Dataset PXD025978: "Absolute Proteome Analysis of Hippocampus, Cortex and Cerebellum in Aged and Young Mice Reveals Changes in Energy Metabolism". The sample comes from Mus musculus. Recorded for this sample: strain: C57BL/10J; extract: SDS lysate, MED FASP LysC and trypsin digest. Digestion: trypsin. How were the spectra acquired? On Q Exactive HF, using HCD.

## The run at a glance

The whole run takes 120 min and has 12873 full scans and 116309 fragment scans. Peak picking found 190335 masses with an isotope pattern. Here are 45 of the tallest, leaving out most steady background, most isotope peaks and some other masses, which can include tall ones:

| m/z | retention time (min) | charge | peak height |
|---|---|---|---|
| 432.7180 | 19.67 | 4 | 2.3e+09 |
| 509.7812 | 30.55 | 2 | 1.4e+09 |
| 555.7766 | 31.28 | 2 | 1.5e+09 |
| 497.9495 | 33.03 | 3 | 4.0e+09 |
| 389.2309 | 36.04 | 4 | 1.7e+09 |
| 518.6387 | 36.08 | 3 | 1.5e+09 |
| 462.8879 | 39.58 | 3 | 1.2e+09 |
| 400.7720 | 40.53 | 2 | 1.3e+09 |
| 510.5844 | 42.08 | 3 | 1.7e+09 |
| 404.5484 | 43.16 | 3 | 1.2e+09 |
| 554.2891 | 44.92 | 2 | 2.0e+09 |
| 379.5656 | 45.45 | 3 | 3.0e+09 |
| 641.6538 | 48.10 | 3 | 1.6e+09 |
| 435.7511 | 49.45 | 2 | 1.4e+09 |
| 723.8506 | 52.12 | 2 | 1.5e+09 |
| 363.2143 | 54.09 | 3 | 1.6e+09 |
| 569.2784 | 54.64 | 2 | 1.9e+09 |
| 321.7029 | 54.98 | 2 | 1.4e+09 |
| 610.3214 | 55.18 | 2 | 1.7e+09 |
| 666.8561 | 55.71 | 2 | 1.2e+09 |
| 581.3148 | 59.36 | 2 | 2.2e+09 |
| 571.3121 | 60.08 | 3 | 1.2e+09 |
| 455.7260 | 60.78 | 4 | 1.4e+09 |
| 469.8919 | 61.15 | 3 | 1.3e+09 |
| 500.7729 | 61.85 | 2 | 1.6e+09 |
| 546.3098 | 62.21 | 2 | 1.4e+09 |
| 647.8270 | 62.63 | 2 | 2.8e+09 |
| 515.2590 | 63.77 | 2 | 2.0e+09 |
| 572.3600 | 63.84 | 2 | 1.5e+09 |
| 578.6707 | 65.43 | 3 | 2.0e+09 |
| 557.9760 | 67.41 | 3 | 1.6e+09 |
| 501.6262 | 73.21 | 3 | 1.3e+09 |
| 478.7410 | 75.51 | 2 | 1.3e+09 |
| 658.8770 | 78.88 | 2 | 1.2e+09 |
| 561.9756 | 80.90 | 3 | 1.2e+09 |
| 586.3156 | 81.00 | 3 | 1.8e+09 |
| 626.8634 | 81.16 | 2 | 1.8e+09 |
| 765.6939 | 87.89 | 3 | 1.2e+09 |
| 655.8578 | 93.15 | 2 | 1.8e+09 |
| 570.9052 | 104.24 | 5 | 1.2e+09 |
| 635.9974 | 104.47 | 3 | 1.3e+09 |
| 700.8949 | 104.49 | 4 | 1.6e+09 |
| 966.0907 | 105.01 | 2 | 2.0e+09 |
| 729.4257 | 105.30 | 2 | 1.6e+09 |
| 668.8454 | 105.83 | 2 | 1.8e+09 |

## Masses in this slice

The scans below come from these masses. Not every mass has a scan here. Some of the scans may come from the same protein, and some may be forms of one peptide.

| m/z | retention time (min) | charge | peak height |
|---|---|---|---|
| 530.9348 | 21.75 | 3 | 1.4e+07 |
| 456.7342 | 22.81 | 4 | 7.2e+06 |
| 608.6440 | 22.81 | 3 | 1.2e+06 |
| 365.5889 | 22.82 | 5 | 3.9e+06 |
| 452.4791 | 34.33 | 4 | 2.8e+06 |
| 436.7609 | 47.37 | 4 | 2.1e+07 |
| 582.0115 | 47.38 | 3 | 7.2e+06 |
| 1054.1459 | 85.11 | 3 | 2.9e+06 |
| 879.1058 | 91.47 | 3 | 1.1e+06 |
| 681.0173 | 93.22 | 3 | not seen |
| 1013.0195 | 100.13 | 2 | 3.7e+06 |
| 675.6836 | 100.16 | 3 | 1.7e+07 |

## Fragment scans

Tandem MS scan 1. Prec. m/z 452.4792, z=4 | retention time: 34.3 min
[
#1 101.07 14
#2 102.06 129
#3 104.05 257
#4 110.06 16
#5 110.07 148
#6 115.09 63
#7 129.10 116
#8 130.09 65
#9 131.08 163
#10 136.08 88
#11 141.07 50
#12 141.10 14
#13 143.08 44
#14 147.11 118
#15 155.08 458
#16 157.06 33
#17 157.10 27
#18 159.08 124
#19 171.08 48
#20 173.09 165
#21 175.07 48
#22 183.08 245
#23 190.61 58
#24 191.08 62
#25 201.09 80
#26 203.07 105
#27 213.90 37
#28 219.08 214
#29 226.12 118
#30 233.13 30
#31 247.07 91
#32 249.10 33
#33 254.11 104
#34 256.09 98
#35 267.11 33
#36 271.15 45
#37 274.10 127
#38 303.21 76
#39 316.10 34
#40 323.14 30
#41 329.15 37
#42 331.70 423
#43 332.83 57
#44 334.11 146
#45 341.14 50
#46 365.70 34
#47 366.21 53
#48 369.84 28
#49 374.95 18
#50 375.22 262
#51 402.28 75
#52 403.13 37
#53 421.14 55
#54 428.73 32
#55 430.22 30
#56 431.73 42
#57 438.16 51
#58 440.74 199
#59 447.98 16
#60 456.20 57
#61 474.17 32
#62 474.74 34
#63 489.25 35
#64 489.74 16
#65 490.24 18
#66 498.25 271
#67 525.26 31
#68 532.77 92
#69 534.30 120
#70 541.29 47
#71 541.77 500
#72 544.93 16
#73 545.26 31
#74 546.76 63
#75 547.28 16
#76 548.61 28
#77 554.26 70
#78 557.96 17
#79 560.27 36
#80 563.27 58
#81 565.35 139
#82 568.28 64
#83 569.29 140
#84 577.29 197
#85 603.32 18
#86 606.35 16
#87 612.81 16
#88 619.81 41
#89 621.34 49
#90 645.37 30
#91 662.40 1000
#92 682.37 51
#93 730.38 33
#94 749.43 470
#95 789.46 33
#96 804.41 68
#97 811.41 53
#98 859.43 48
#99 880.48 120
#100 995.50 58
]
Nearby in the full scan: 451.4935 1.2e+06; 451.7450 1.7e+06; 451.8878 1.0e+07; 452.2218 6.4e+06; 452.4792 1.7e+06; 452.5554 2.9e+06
Proposed peptide: [Gln->pyro-Glu]-QRGMIIEHEGDRPASK
Chance of being right: 90%
Assignments:
| m/z | ion |
|---|---|
| 147.11 | y1+ +K |
| 730.38 | y7+ |
| 365.70 | y7++ |
| 859.43 | y8+ +E |
| 430.22 | y8++ |
| 332.83 | y9+++ +H |
| 563.27 | y10++ +E |
| 619.81 | y11++ +I |
| 456.20 | b4+ |
| 569.29 | b5+ +I |
| 682.37 | b6+ +I |
| 811.41 | b7+ +E |
| 474.74 | b8++ +H |
| 525.26 | b14+++ |
| 554.26 | b15+++ +S |
| 129.10 | y1-H2O+ |
| 130.09 | y1-NH3+ |
| 489.74 | y9-H2O++ |
| 490.24 | y9-NH3++ |
| 541.29 | a5+ |
| 447.98 | parent-H2O++++ |
| 101.07 | imm(Q) |
| 102.06 | imm(E) |
| 104.05 | imm(M) |
| 110.07 | imm(H) |
Further peaks fit a co-eluting peptide: EAASDMSPYVRK [z=3] - b2+ 201.09, y2+ 303.21, y3+ 402.28, y4+ 565.35, y5+ 662.40, y6+ 749.43, y7+ 880.48, y8+ 995.50

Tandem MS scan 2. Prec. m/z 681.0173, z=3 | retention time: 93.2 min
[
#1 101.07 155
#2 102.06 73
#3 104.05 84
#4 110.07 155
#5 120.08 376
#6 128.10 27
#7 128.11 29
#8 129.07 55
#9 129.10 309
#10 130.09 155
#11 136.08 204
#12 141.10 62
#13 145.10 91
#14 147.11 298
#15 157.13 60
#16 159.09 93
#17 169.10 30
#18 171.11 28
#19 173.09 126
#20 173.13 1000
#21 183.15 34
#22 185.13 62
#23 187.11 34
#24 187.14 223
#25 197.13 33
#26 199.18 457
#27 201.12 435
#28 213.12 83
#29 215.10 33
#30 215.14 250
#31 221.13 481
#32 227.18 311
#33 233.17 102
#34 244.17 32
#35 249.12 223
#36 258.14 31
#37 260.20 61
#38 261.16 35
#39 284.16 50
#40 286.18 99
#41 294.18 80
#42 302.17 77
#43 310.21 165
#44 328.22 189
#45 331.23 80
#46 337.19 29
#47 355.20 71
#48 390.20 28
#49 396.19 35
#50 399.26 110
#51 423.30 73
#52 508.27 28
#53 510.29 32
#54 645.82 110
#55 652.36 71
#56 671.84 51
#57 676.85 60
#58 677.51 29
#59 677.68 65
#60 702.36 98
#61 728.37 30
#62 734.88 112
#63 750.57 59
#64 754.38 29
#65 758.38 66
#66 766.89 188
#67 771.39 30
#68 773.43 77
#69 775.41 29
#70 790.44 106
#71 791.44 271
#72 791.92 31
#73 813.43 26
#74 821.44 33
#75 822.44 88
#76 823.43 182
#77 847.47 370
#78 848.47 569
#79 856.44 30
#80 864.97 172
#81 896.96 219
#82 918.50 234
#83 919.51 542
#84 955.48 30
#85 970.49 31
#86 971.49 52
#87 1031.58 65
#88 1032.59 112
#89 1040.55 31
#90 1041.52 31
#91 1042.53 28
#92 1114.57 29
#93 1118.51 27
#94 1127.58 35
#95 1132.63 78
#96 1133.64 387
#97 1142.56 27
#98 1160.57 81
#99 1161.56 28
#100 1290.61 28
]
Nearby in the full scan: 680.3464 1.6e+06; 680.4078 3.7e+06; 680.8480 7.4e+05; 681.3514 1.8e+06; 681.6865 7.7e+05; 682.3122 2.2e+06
Proposed peptide: TFFIEIGEPRLVEM[Oxidation]SEK
Chance of being right: 99%
Assignments:
| m/z | ion |
|---|---|
| 147.11 | y1+ +K |
| 645.82 | y11++ |
| 702.36 | y12++ +I |
| 766.89 | y13++ +E |
| 823.43 | y14++ +I |
| 896.96 | y15++ +F |
| 970.49 | y16++ +F |
| 249.12 | b2+ +TF |
| 652.36 | b11++ |
| 129.10 | y1-H2O+ |
| 130.09 | y1-NH3+ |
| 258.14 | y2-H2O+ |
| 173.09 | y3-H2O++ |
| 734.88 | y13-CH4SO++ |
| 758.38 | y13-NH3++ |
| 864.97 | y15-CH4SO++ |
| 221.13 | a2+ |
| 390.20 | internal FIE |
| 102.06 | imm(E) |
| 104.05 | imm(M) |
| 120.08 | imm(F) |

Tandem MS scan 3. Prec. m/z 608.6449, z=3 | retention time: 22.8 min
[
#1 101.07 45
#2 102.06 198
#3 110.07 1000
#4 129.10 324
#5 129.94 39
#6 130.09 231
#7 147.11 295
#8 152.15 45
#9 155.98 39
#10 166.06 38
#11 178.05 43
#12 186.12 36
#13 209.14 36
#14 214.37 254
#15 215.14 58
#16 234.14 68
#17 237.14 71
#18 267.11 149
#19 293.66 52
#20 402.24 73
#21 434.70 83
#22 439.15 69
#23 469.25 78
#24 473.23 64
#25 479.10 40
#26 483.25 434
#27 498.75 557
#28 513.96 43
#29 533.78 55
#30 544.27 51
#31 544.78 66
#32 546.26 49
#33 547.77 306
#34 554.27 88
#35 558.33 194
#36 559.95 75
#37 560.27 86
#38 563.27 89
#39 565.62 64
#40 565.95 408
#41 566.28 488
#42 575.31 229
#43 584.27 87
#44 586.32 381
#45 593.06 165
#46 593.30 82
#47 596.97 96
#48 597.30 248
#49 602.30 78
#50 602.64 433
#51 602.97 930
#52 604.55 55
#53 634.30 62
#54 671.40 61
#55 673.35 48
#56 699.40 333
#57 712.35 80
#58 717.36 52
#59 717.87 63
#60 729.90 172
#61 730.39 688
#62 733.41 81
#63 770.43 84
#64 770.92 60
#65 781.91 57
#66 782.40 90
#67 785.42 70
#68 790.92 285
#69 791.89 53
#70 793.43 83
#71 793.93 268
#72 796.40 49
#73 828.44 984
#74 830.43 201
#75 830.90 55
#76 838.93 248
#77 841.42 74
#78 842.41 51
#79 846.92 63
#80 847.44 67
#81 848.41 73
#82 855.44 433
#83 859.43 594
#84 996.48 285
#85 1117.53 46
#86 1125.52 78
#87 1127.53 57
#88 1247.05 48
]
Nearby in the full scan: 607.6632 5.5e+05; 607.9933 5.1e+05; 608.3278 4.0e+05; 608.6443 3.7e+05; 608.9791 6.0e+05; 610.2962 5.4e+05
Against scan 1, this peptide measures about 17.03 Da heavier. Shared peaks include that scan's y1+, y7+, y8+ and y10++. Moved by the same mass, divided by the ion's charge: scan 1's b4+ to 473.23, b5+ to 586.32, b6+ to 699.40, b7+ to 828.44, b8++ to 483.25.
Proposed peptide: QRGMIIEHEGDRPASK
Chance of being right: 99%
Assignments:
| m/z | ion |
|---|---|
| 147.11 | y1+ +K |
| 234.14 | y2+ +S |
| 402.24 | y4+ +PA |
| 558.33 | y5+ +R |
| 673.35 | y6+ +D |
| 730.39 | y7+ +G |
| 859.43 | y8+ +E |
| 996.48 | y9+ +H |
| 498.75 | y9++ |
| 1125.52 | y10+ +E |
| 563.27 | y10++ |
| 473.23 | b4+ |
| 586.32 | b5+ +I |
| 293.66 | b5++ |
| 699.40 | b6+ +I |
| 828.44 | b7+ +E |
| 483.25 | b8++ +H |
| 547.77 | b9++ +E |
| 129.10 | y1-H2O+ |
| 130.09 | y1-NH3+ |
| 841.42 | y8-H2O+ |
| 842.41 | y8-NH3+ |
| 554.27 | y10-H2O++ |
| 830.90 | b15-NH3++ |
| 101.07 | a1+ |
| 671.40 | a6+ |
| 602.64 | parent-H2O+++ |
| 602.97 | parent-NH3+++ |
| 267.11 | internal EH |
| 439.15 | internal HEGD |
| 102.06 | imm(E) |
| 110.07 | imm(H) |

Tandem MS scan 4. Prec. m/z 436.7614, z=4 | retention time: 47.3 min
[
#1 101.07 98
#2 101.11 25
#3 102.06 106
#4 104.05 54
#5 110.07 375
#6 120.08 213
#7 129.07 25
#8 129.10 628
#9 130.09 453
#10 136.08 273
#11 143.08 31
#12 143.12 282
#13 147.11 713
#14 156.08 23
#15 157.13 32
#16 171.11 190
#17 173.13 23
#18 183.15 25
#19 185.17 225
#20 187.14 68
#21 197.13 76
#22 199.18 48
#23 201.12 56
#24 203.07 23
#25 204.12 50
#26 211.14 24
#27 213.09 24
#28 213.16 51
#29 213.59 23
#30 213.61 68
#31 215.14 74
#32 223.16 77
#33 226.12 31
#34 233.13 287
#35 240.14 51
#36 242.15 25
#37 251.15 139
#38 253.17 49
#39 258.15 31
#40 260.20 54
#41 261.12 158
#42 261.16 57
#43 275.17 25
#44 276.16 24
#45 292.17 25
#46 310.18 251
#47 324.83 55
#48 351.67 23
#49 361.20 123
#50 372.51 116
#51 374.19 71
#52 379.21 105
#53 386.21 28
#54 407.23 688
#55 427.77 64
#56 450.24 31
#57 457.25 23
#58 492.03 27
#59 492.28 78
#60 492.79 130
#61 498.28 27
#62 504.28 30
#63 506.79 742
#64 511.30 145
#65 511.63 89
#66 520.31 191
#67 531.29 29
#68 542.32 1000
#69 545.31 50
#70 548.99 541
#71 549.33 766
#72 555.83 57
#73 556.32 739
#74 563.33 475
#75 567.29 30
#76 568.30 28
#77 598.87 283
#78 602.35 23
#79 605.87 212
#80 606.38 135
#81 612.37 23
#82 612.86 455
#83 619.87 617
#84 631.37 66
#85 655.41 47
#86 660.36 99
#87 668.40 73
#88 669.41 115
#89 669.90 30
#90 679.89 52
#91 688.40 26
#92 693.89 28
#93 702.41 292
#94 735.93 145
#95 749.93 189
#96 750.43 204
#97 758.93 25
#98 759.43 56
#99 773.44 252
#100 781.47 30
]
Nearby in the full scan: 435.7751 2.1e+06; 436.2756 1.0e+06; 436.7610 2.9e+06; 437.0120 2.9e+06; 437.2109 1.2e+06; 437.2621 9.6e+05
Proposed peptide: VLRTSGARGNVIIPYK
Chance of being right: 99%
Assignments:
| m/z | ion |
|---|---|
| 147.11 | y1+ +K |
| 310.18 | y2+ +Y |
| 407.23 | y3+ +P |
| 204.12 | y3++ |
| 520.31 | y4+ +I |
| 548.99 | y15+++ |
| 213.16 | b2+ +VL |
| 506.79 | b10++ |
| 556.32 | b11++ +V |
| 612.86 | b12++ +I |
| 669.41 | b13++ +I |
| 129.10 | y1-H2O+ |
| 130.09 | y1-NH3+ |
| 292.17 | y2-H2O+ |
| 498.28 | b10-NH3++ |
| 185.17 | a2+ |
| 101.11 | imm(K) |
| 136.08 | imm(Y) |
| 549.33 | y15+++ isotope |

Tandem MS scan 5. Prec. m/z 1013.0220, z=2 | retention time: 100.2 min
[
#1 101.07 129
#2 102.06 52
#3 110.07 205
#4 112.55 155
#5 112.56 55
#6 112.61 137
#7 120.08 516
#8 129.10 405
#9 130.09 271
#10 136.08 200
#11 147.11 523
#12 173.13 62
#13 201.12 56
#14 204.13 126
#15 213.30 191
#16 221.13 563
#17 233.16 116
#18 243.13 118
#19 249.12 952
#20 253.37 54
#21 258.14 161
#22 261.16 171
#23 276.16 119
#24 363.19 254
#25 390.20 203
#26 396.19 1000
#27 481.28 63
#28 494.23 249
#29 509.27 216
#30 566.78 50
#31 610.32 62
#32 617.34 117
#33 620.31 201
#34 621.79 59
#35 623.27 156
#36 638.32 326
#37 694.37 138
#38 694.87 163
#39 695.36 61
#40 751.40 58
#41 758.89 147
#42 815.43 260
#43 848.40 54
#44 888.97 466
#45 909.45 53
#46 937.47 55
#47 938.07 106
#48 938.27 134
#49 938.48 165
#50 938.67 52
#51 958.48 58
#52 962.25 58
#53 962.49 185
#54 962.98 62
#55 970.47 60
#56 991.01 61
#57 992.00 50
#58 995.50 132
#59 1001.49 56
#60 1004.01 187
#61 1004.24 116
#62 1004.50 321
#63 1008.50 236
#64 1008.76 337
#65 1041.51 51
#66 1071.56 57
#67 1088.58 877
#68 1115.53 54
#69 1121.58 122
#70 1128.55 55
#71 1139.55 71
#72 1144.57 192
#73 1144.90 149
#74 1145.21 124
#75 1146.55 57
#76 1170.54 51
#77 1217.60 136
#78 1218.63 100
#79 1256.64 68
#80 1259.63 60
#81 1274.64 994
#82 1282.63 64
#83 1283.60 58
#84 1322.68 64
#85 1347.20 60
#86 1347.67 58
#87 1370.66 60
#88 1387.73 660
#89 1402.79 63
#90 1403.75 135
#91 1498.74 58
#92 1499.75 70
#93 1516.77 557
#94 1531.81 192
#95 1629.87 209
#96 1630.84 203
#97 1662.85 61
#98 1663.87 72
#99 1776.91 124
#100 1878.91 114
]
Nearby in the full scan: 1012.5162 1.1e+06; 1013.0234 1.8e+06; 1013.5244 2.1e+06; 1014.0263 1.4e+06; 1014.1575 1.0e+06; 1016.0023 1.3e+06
Relative to scan 2, the neutral mass is about 16.00 Da lighter. Shared peaks include scan 2's b2+ and y1+. Shifted by that mass, divided by the ion's charge: scan 2's y12++ to 694.37, y13++ to 758.89, y14++ to 815.43, y15++ to 888.97, y16++ to 962.49.
Proposed peptide: TFFIEIGEPRLVEMSEK
Chance of being right: 99%
Assignments:
| m/z | ion |
|---|---|
| 147.11 | y1+ +K |
| 276.16 | y2+ +E |
| 363.19 | y3+ +S |
| 494.23 | y4+ +M |
| 623.27 | y5+ +E |
| 1088.58 | y9+ |
| 1217.60 | y10+ +E |
| 1274.64 | y11+ +G |
| 1387.73 | y12+ +I |
| 694.37 | y12++ |
| 1516.77 | y13+ +E |
| 758.89 | y13++ |
| 1629.87 | y14+ +I |
| 815.43 | y14++ |
| 1776.91 | y15+ +F |
| 888.97 | y15++ |
| 962.49 | y16++ +F |
| 249.12 | b2+ +TF |
| 396.19 | b3+ +F |
| 509.27 | b4+ +I |
| 638.32 | b5+ +E |
| 751.40 | b6+ +I |
| 937.47 | b8+ +GE |
| 1402.79 | b12+ |
| 1531.81 | b13+ +E |
| 1662.85 | b14+ +M |
| 1878.91 | b16+ +SE |
| 129.10 | y1-H2O+ |
| 130.09 | y1-NH3+ |
| 258.14 | y2-H2O+ |
| 1071.56 | y9-NH3+ |
| 1256.64 | y11-H2O+ |
| 1498.74 | y13-H2O+ |
| 1499.75 | y13-NH3+ |
| 620.31 | b5-H2O+ |
| 221.13 | a2+ |
| 481.28 | a4+ |
| 610.32 | a5+ |
| 1004.01 | parent-H2O++ |
| 1004.50 | parent-NH3++ |
| 233.16 | internal FI-CO |
| 243.13 | internal IE |
| 261.16 | internal FI |
| 390.20 | internal FIE |
| 102.06 | imm(E) |
| 120.08 | imm(F) |
| 694.87 | y12++ isotope |

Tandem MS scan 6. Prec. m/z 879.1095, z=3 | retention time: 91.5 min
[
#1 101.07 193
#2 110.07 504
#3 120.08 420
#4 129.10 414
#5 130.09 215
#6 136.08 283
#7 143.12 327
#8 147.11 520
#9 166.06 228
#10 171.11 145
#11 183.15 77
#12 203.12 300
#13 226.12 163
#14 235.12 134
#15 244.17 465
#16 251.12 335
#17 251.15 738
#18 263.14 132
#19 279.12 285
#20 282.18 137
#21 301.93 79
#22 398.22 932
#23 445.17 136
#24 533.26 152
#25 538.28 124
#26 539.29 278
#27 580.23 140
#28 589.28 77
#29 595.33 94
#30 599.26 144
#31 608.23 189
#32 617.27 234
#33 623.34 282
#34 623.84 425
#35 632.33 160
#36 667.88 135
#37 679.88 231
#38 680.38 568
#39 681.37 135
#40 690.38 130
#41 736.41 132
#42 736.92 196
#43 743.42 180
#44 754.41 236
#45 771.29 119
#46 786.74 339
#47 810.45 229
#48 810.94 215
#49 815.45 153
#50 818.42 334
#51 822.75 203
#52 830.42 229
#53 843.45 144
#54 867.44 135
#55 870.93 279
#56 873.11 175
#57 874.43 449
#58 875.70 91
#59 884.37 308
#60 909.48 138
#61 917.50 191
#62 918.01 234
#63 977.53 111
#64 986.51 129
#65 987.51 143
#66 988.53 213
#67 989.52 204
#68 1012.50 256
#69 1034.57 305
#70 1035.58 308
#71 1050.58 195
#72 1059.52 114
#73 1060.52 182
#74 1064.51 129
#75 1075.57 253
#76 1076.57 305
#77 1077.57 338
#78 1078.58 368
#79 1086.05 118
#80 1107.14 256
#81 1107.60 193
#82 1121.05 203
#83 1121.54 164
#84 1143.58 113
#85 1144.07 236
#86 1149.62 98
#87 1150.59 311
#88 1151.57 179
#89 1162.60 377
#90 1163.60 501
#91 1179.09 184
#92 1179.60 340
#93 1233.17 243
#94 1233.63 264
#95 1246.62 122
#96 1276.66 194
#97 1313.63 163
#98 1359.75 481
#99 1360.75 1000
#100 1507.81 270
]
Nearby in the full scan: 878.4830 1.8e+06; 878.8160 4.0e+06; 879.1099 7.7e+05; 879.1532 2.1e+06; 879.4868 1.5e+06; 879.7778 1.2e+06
Proposed peptide: FMADCPHTIGVEFGTRIIEVSGQK
Chance of being right: 90%
Assignments:
| m/z | ion |
|---|---|
| 147.11 | y1+ +K |
| 667.88 | y12++ |
| 810.45 | y15++ +GVE |
| 917.50 | y17++ +TI |
| 1034.57 | y19++ +PH |
| 1086.05 | y20++ +C |
| 1143.58 | y21++ +D |
| 1179.09 | y22++ +A |
| 279.12 | b2+ +FM |
| 1059.52 | b19++ |
| 129.10 | y1-H2O+ |
| 130.09 | y1-NH3+ |
| 977.53 | y18-NH3++ |
| 1077.57 | y20-NH3++ |
| 251.12 | a2+ |
| 873.11 | parent-H2O+++ |
| 101.07 | imm(Q) |
| 110.07 | imm(H) |
| 120.08 | imm(F) |
| 918.01 | y17++ isotope |
| 1144.07 | y21++ isotope |
| 1179.60 | y22++ isotope |
Further peaks fit a co-eluting peptide: AVDHINSRIAPALISSGISVVEQEK [z=3] - b2+ 171.11, y4+ 533.26, y5+ 632.33, y7+ 818.42, y9+ 988.53, y10+ 1075.57, y11+ 1162.60

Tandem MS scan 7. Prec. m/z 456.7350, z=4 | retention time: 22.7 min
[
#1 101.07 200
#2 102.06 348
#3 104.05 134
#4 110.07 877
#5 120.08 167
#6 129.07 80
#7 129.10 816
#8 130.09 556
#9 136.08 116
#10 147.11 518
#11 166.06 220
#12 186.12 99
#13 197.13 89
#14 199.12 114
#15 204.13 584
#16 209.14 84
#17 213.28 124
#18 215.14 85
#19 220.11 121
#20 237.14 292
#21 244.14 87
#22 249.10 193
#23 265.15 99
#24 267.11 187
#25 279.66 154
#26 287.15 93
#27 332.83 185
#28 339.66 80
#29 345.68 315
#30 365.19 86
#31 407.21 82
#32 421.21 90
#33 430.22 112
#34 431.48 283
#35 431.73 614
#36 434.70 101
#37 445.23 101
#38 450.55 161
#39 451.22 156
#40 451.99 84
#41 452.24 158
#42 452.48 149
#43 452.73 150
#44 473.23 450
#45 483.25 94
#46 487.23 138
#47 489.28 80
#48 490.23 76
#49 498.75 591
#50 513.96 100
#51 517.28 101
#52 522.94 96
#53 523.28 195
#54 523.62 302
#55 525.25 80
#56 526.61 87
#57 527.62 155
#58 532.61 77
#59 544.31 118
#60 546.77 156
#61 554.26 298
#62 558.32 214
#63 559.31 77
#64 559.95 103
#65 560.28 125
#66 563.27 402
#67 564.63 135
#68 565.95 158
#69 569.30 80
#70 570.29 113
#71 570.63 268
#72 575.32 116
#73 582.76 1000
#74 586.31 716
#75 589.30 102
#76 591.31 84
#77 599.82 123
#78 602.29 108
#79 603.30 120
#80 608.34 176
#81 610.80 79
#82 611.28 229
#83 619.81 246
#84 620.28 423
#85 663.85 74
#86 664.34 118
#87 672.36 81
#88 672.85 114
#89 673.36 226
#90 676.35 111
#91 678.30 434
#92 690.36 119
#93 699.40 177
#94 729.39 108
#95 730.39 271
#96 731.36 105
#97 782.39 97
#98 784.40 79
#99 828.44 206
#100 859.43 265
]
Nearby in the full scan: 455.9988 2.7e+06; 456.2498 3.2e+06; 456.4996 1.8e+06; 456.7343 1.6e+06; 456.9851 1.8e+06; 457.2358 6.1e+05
Same neutral mass as scan 3, at another charge and at about the same time. Shared peaks include that scan's b7+, b8++, y1+, y6+, y7+, y8+, y9++ and y10++.
Proposed peptide: QRGMIIEHEGDRPASK
Chance of being right: 99%
Assignments:
| m/z | ion |
|---|---|
| 147.11 | y1+ +K |
| 673.36 | y6+ |
| 730.39 | y7+ +G |
| 859.43 | y8+ +E |
| 430.22 | y8++ |
| 287.15 | y8+++ |
| 498.75 | y9++ +H |
| 332.83 | y9+++ |
| 563.27 | y10++ +E |
| 619.81 | y11++ +I |
| 676.35 | y12++ +I |
| 565.95 | y15+++ +RGM |
| 473.23 | b4+ |
| 586.31 | b5+ +I |
| 699.40 | b6+ +I |
| 828.44 | b7+ +E |
| 483.25 | b8++ +H |
| 559.95 | b15+++ |
| 129.10 | y1-H2O+ |
| 130.09 | y1-NH3+ |
| 421.21 | y8-H2O++ |
| 490.23 | y9-NH3++ |
| 554.26 | y10-H2O++ |
| 610.80 | y11-H2O++ |
| 569.30 | b5-NH3+ |
| 101.07 | a1+ |
| 558.32 | a5+ |
| 452.24 | parent-H2O++++ |
| 452.48 | parent-NH3++++ |
| 102.06 | imm(E) |
| 104.05 | imm(M) |
| 110.07 | imm(H) |
| 452.73 | parent-NH3++++ isotope |
| 560.28 | b15+++ isotope |

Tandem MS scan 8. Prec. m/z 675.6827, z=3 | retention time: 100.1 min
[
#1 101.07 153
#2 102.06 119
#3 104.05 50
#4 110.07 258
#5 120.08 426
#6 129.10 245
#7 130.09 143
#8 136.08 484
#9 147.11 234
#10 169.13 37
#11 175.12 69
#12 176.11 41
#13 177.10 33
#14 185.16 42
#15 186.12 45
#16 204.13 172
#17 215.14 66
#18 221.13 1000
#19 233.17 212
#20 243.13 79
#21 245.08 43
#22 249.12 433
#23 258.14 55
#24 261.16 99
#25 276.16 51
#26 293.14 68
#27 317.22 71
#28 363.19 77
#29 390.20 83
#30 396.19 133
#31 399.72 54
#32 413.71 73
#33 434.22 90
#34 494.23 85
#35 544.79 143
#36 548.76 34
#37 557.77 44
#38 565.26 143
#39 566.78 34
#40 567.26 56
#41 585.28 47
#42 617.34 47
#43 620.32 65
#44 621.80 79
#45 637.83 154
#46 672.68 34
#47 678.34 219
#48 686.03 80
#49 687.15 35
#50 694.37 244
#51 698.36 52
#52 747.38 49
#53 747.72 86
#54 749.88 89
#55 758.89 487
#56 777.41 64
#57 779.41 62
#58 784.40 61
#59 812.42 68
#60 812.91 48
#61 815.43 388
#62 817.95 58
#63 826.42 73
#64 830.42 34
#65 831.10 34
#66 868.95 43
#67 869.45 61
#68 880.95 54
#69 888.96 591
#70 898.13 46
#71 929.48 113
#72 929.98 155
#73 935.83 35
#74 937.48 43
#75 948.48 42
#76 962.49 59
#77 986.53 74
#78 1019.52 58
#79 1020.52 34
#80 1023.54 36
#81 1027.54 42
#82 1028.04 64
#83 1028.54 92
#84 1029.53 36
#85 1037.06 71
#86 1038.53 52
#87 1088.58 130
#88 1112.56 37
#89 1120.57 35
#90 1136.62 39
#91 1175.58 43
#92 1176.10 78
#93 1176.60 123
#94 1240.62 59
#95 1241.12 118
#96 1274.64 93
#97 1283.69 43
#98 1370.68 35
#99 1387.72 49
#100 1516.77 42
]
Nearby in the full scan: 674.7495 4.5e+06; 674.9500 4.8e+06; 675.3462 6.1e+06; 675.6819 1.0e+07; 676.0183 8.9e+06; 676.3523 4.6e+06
The same neutral mass as scan 5, at another charge and at about the same time. Recurring here: that scan's y11+, y12+, y12++, y13+, y13++, y14++, y15++ and y16++.
Proposed peptide: TFFIEIGEPRLVEMSEK
Chance of being right: 99%
Assignments:
| m/z | ion |
|---|---|
| 147.11 | y1+ +K |
| 276.16 | y2+ +E |
| 363.19 | y3+ +S |
| 494.23 | y4+ +M |
| 1088.58 | y9+ |
| 544.79 | y9++ |
| 1274.64 | y11+ +GE |
| 637.83 | y11++ |
| 1387.72 | y12+ +I |
| 694.37 | y12++ |
| 1516.77 | y13+ +E |
| 758.89 | y13++ |
| 815.43 | y14++ +I |
| 888.96 | y15++ +F |
| 962.49 | y16++ +F |
| 249.12 | b2+ +TF |
| 396.19 | b3+ +F |
| 129.10 | y1-H2O+ |
| 130.09 | y1-NH3+ |
| 258.14 | y2-H2O+ |
| 749.88 | y13-H2O++ |
| 221.13 | a2+ |
| 215.14 | internal IE-CO |
| 233.17 | internal FI-CO |
| 243.13 | internal IE |
| 261.16 | internal FI |
| 390.20 | internal FIE |
| 102.06 | imm(E) |
| 104.05 | imm(M) |
| 120.08 | imm(F) |

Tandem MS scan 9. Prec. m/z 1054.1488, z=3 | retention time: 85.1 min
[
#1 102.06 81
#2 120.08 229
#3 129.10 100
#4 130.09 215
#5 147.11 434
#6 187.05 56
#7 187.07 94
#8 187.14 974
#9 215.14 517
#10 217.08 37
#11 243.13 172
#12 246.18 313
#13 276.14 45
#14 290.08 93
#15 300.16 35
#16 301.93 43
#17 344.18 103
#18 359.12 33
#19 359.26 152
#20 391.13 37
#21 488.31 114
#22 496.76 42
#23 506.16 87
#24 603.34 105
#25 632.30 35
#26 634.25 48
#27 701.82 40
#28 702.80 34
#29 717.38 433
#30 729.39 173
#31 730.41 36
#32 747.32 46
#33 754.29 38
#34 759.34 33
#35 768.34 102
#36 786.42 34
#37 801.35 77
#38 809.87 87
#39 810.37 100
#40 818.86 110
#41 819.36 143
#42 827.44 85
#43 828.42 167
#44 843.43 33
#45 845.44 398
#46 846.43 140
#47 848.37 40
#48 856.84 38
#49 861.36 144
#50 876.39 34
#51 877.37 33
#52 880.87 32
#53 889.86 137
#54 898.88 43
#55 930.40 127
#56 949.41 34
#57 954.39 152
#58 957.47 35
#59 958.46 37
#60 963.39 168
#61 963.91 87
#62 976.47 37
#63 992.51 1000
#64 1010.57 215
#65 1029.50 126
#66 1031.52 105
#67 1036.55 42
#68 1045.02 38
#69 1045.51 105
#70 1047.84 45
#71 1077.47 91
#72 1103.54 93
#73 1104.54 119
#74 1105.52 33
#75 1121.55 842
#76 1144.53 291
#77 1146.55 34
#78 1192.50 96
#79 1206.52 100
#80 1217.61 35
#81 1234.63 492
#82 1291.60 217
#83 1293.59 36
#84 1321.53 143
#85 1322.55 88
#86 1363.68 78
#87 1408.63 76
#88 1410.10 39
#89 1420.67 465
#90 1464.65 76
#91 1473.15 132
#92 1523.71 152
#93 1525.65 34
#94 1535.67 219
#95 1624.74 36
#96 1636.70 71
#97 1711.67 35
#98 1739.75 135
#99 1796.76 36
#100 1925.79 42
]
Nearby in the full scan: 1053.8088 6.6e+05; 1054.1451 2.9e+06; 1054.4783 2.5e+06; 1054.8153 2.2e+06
Proposed peptide: TIEGTARGGGEDFEDTCGELEFQNDEIVK picked at isotope +1
Chance of being right: 99%
Assignments:
| m/z | ion |
|---|---|
| 147.11 | y1+ +K |
| 246.18 | y2+ +V |
| 359.26 | y3+ +I |
| 488.31 | y4+ +E |
| 603.34 | y5+ +D |
| 717.38 | y6+ +N |
| 845.44 | y7+ +Q |
| 992.51 | y8+ +F |
| 496.76 | y8++ |
| 1121.55 | y9+ +E |
| 1234.63 | y10+ +L |
| 1363.68 | y11+ +E |
| 1523.71 | y13+ +CG |
| 1624.74 | y14+ +T |
| 1408.63 | y26++ |
| 1473.15 | y27++ +E |
| 215.14 | b2+ +TI |
| 344.18 | b3+ +E |
| 729.39 | b7+ |
| 786.42 | b8+ +G |
| 843.43 | b9+ +G |
| 1029.50 | b11+ +GE |
| 1144.53 | b12+ +D |
| 1291.60 | b13+ +F |
| 1420.67 | b14+ +E |
| 1535.67 | b15+ +D |
| 768.34 | b15++ |
| 1636.70 | b16+ +T |
| 818.86 | b16++ |
| 1739.75 | b17+ +C |
| 1796.76 | b18+ +G |
| 898.88 | b18++ |
| 1925.79 | b19+ +E |
| 963.39 | b19++ |
| 129.10 | y1-H2O+ |
| 130.09 | y1-NH3+ |
| 827.44 | y7-H2O+ |
| 828.42 | y7-NH3+ |
| 1103.54 | y9-H2O+ |
| 1104.54 | y9-NH3+ |
| 1217.61 | y10-NH3+ |
| 1464.65 | y27-NH3++ |
| 701.82 | b14-H2O++ |
| 759.34 | b15-H2O++ |
| 809.87 | b16-H2O++ |
| 861.36 | b17-H2O++ |
| 889.86 | b18-H2O++ |
| 954.39 | b19-H2O++ |
| 187.14 | a2+ |
| 187.07 | internal EG |
| 217.08 | internal DT |
| 243.13 | internal IE |
| 276.14 | internal FQ |
| 290.08 | internal CGE |
| 300.16 | internal IEG |
| 359.12 | internal NDE |
| 391.13 | internal TCGE |
| 102.06 | imm(E) |
| 120.08 | imm(F) |
| 810.37 | b16-H2O++ isotope |
| 819.36 | b16++ isotope |

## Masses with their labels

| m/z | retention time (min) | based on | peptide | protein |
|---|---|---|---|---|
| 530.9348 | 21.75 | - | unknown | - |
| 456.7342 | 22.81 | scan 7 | QRGMIIEHEGDRPASK | Slc8a1 |
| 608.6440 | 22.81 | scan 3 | QRGMIIEHEGDRPASK | Slc8a1 |
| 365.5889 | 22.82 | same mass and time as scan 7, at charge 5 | QRGMIIEHEGDRPASK | Slc8a1 |
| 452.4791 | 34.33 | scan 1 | [Gln->pyro-Glu]-QRGMIIEHEGDRPASK | Slc8a1 |
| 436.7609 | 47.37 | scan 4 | VLRTSGARGNVIIPYK | Slc8a1 |
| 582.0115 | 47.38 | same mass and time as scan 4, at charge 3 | VLRTSGARGNVIIPYK | Slc8a1 |
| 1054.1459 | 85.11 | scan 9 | TIEGTARGGGEDFEDTCGELEFQNDEIVK picked at isotope +1 | Slc8a1 |
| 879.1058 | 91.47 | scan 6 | FMADCPHTIGVEFGTRIIEVSGQK | Rab14 |
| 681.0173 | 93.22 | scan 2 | TFFIEIGEPRLVEM[Oxidation]SEK | Slc8a1 |
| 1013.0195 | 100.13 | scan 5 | TFFIEIGEPRLVEMSEK | Slc8a1 |
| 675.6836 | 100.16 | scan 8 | TFFIEIGEPRLVEMSEK | Slc8a1 |

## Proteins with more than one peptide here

- Scans 1, 2, 3, 4, 5, 7, 8 and 9: 4 peptides of J domain-containing protein (Slc8a1, Q8BXB3). These scans cover residues 160-175, 449-493 and 510-526 of its 706 residues.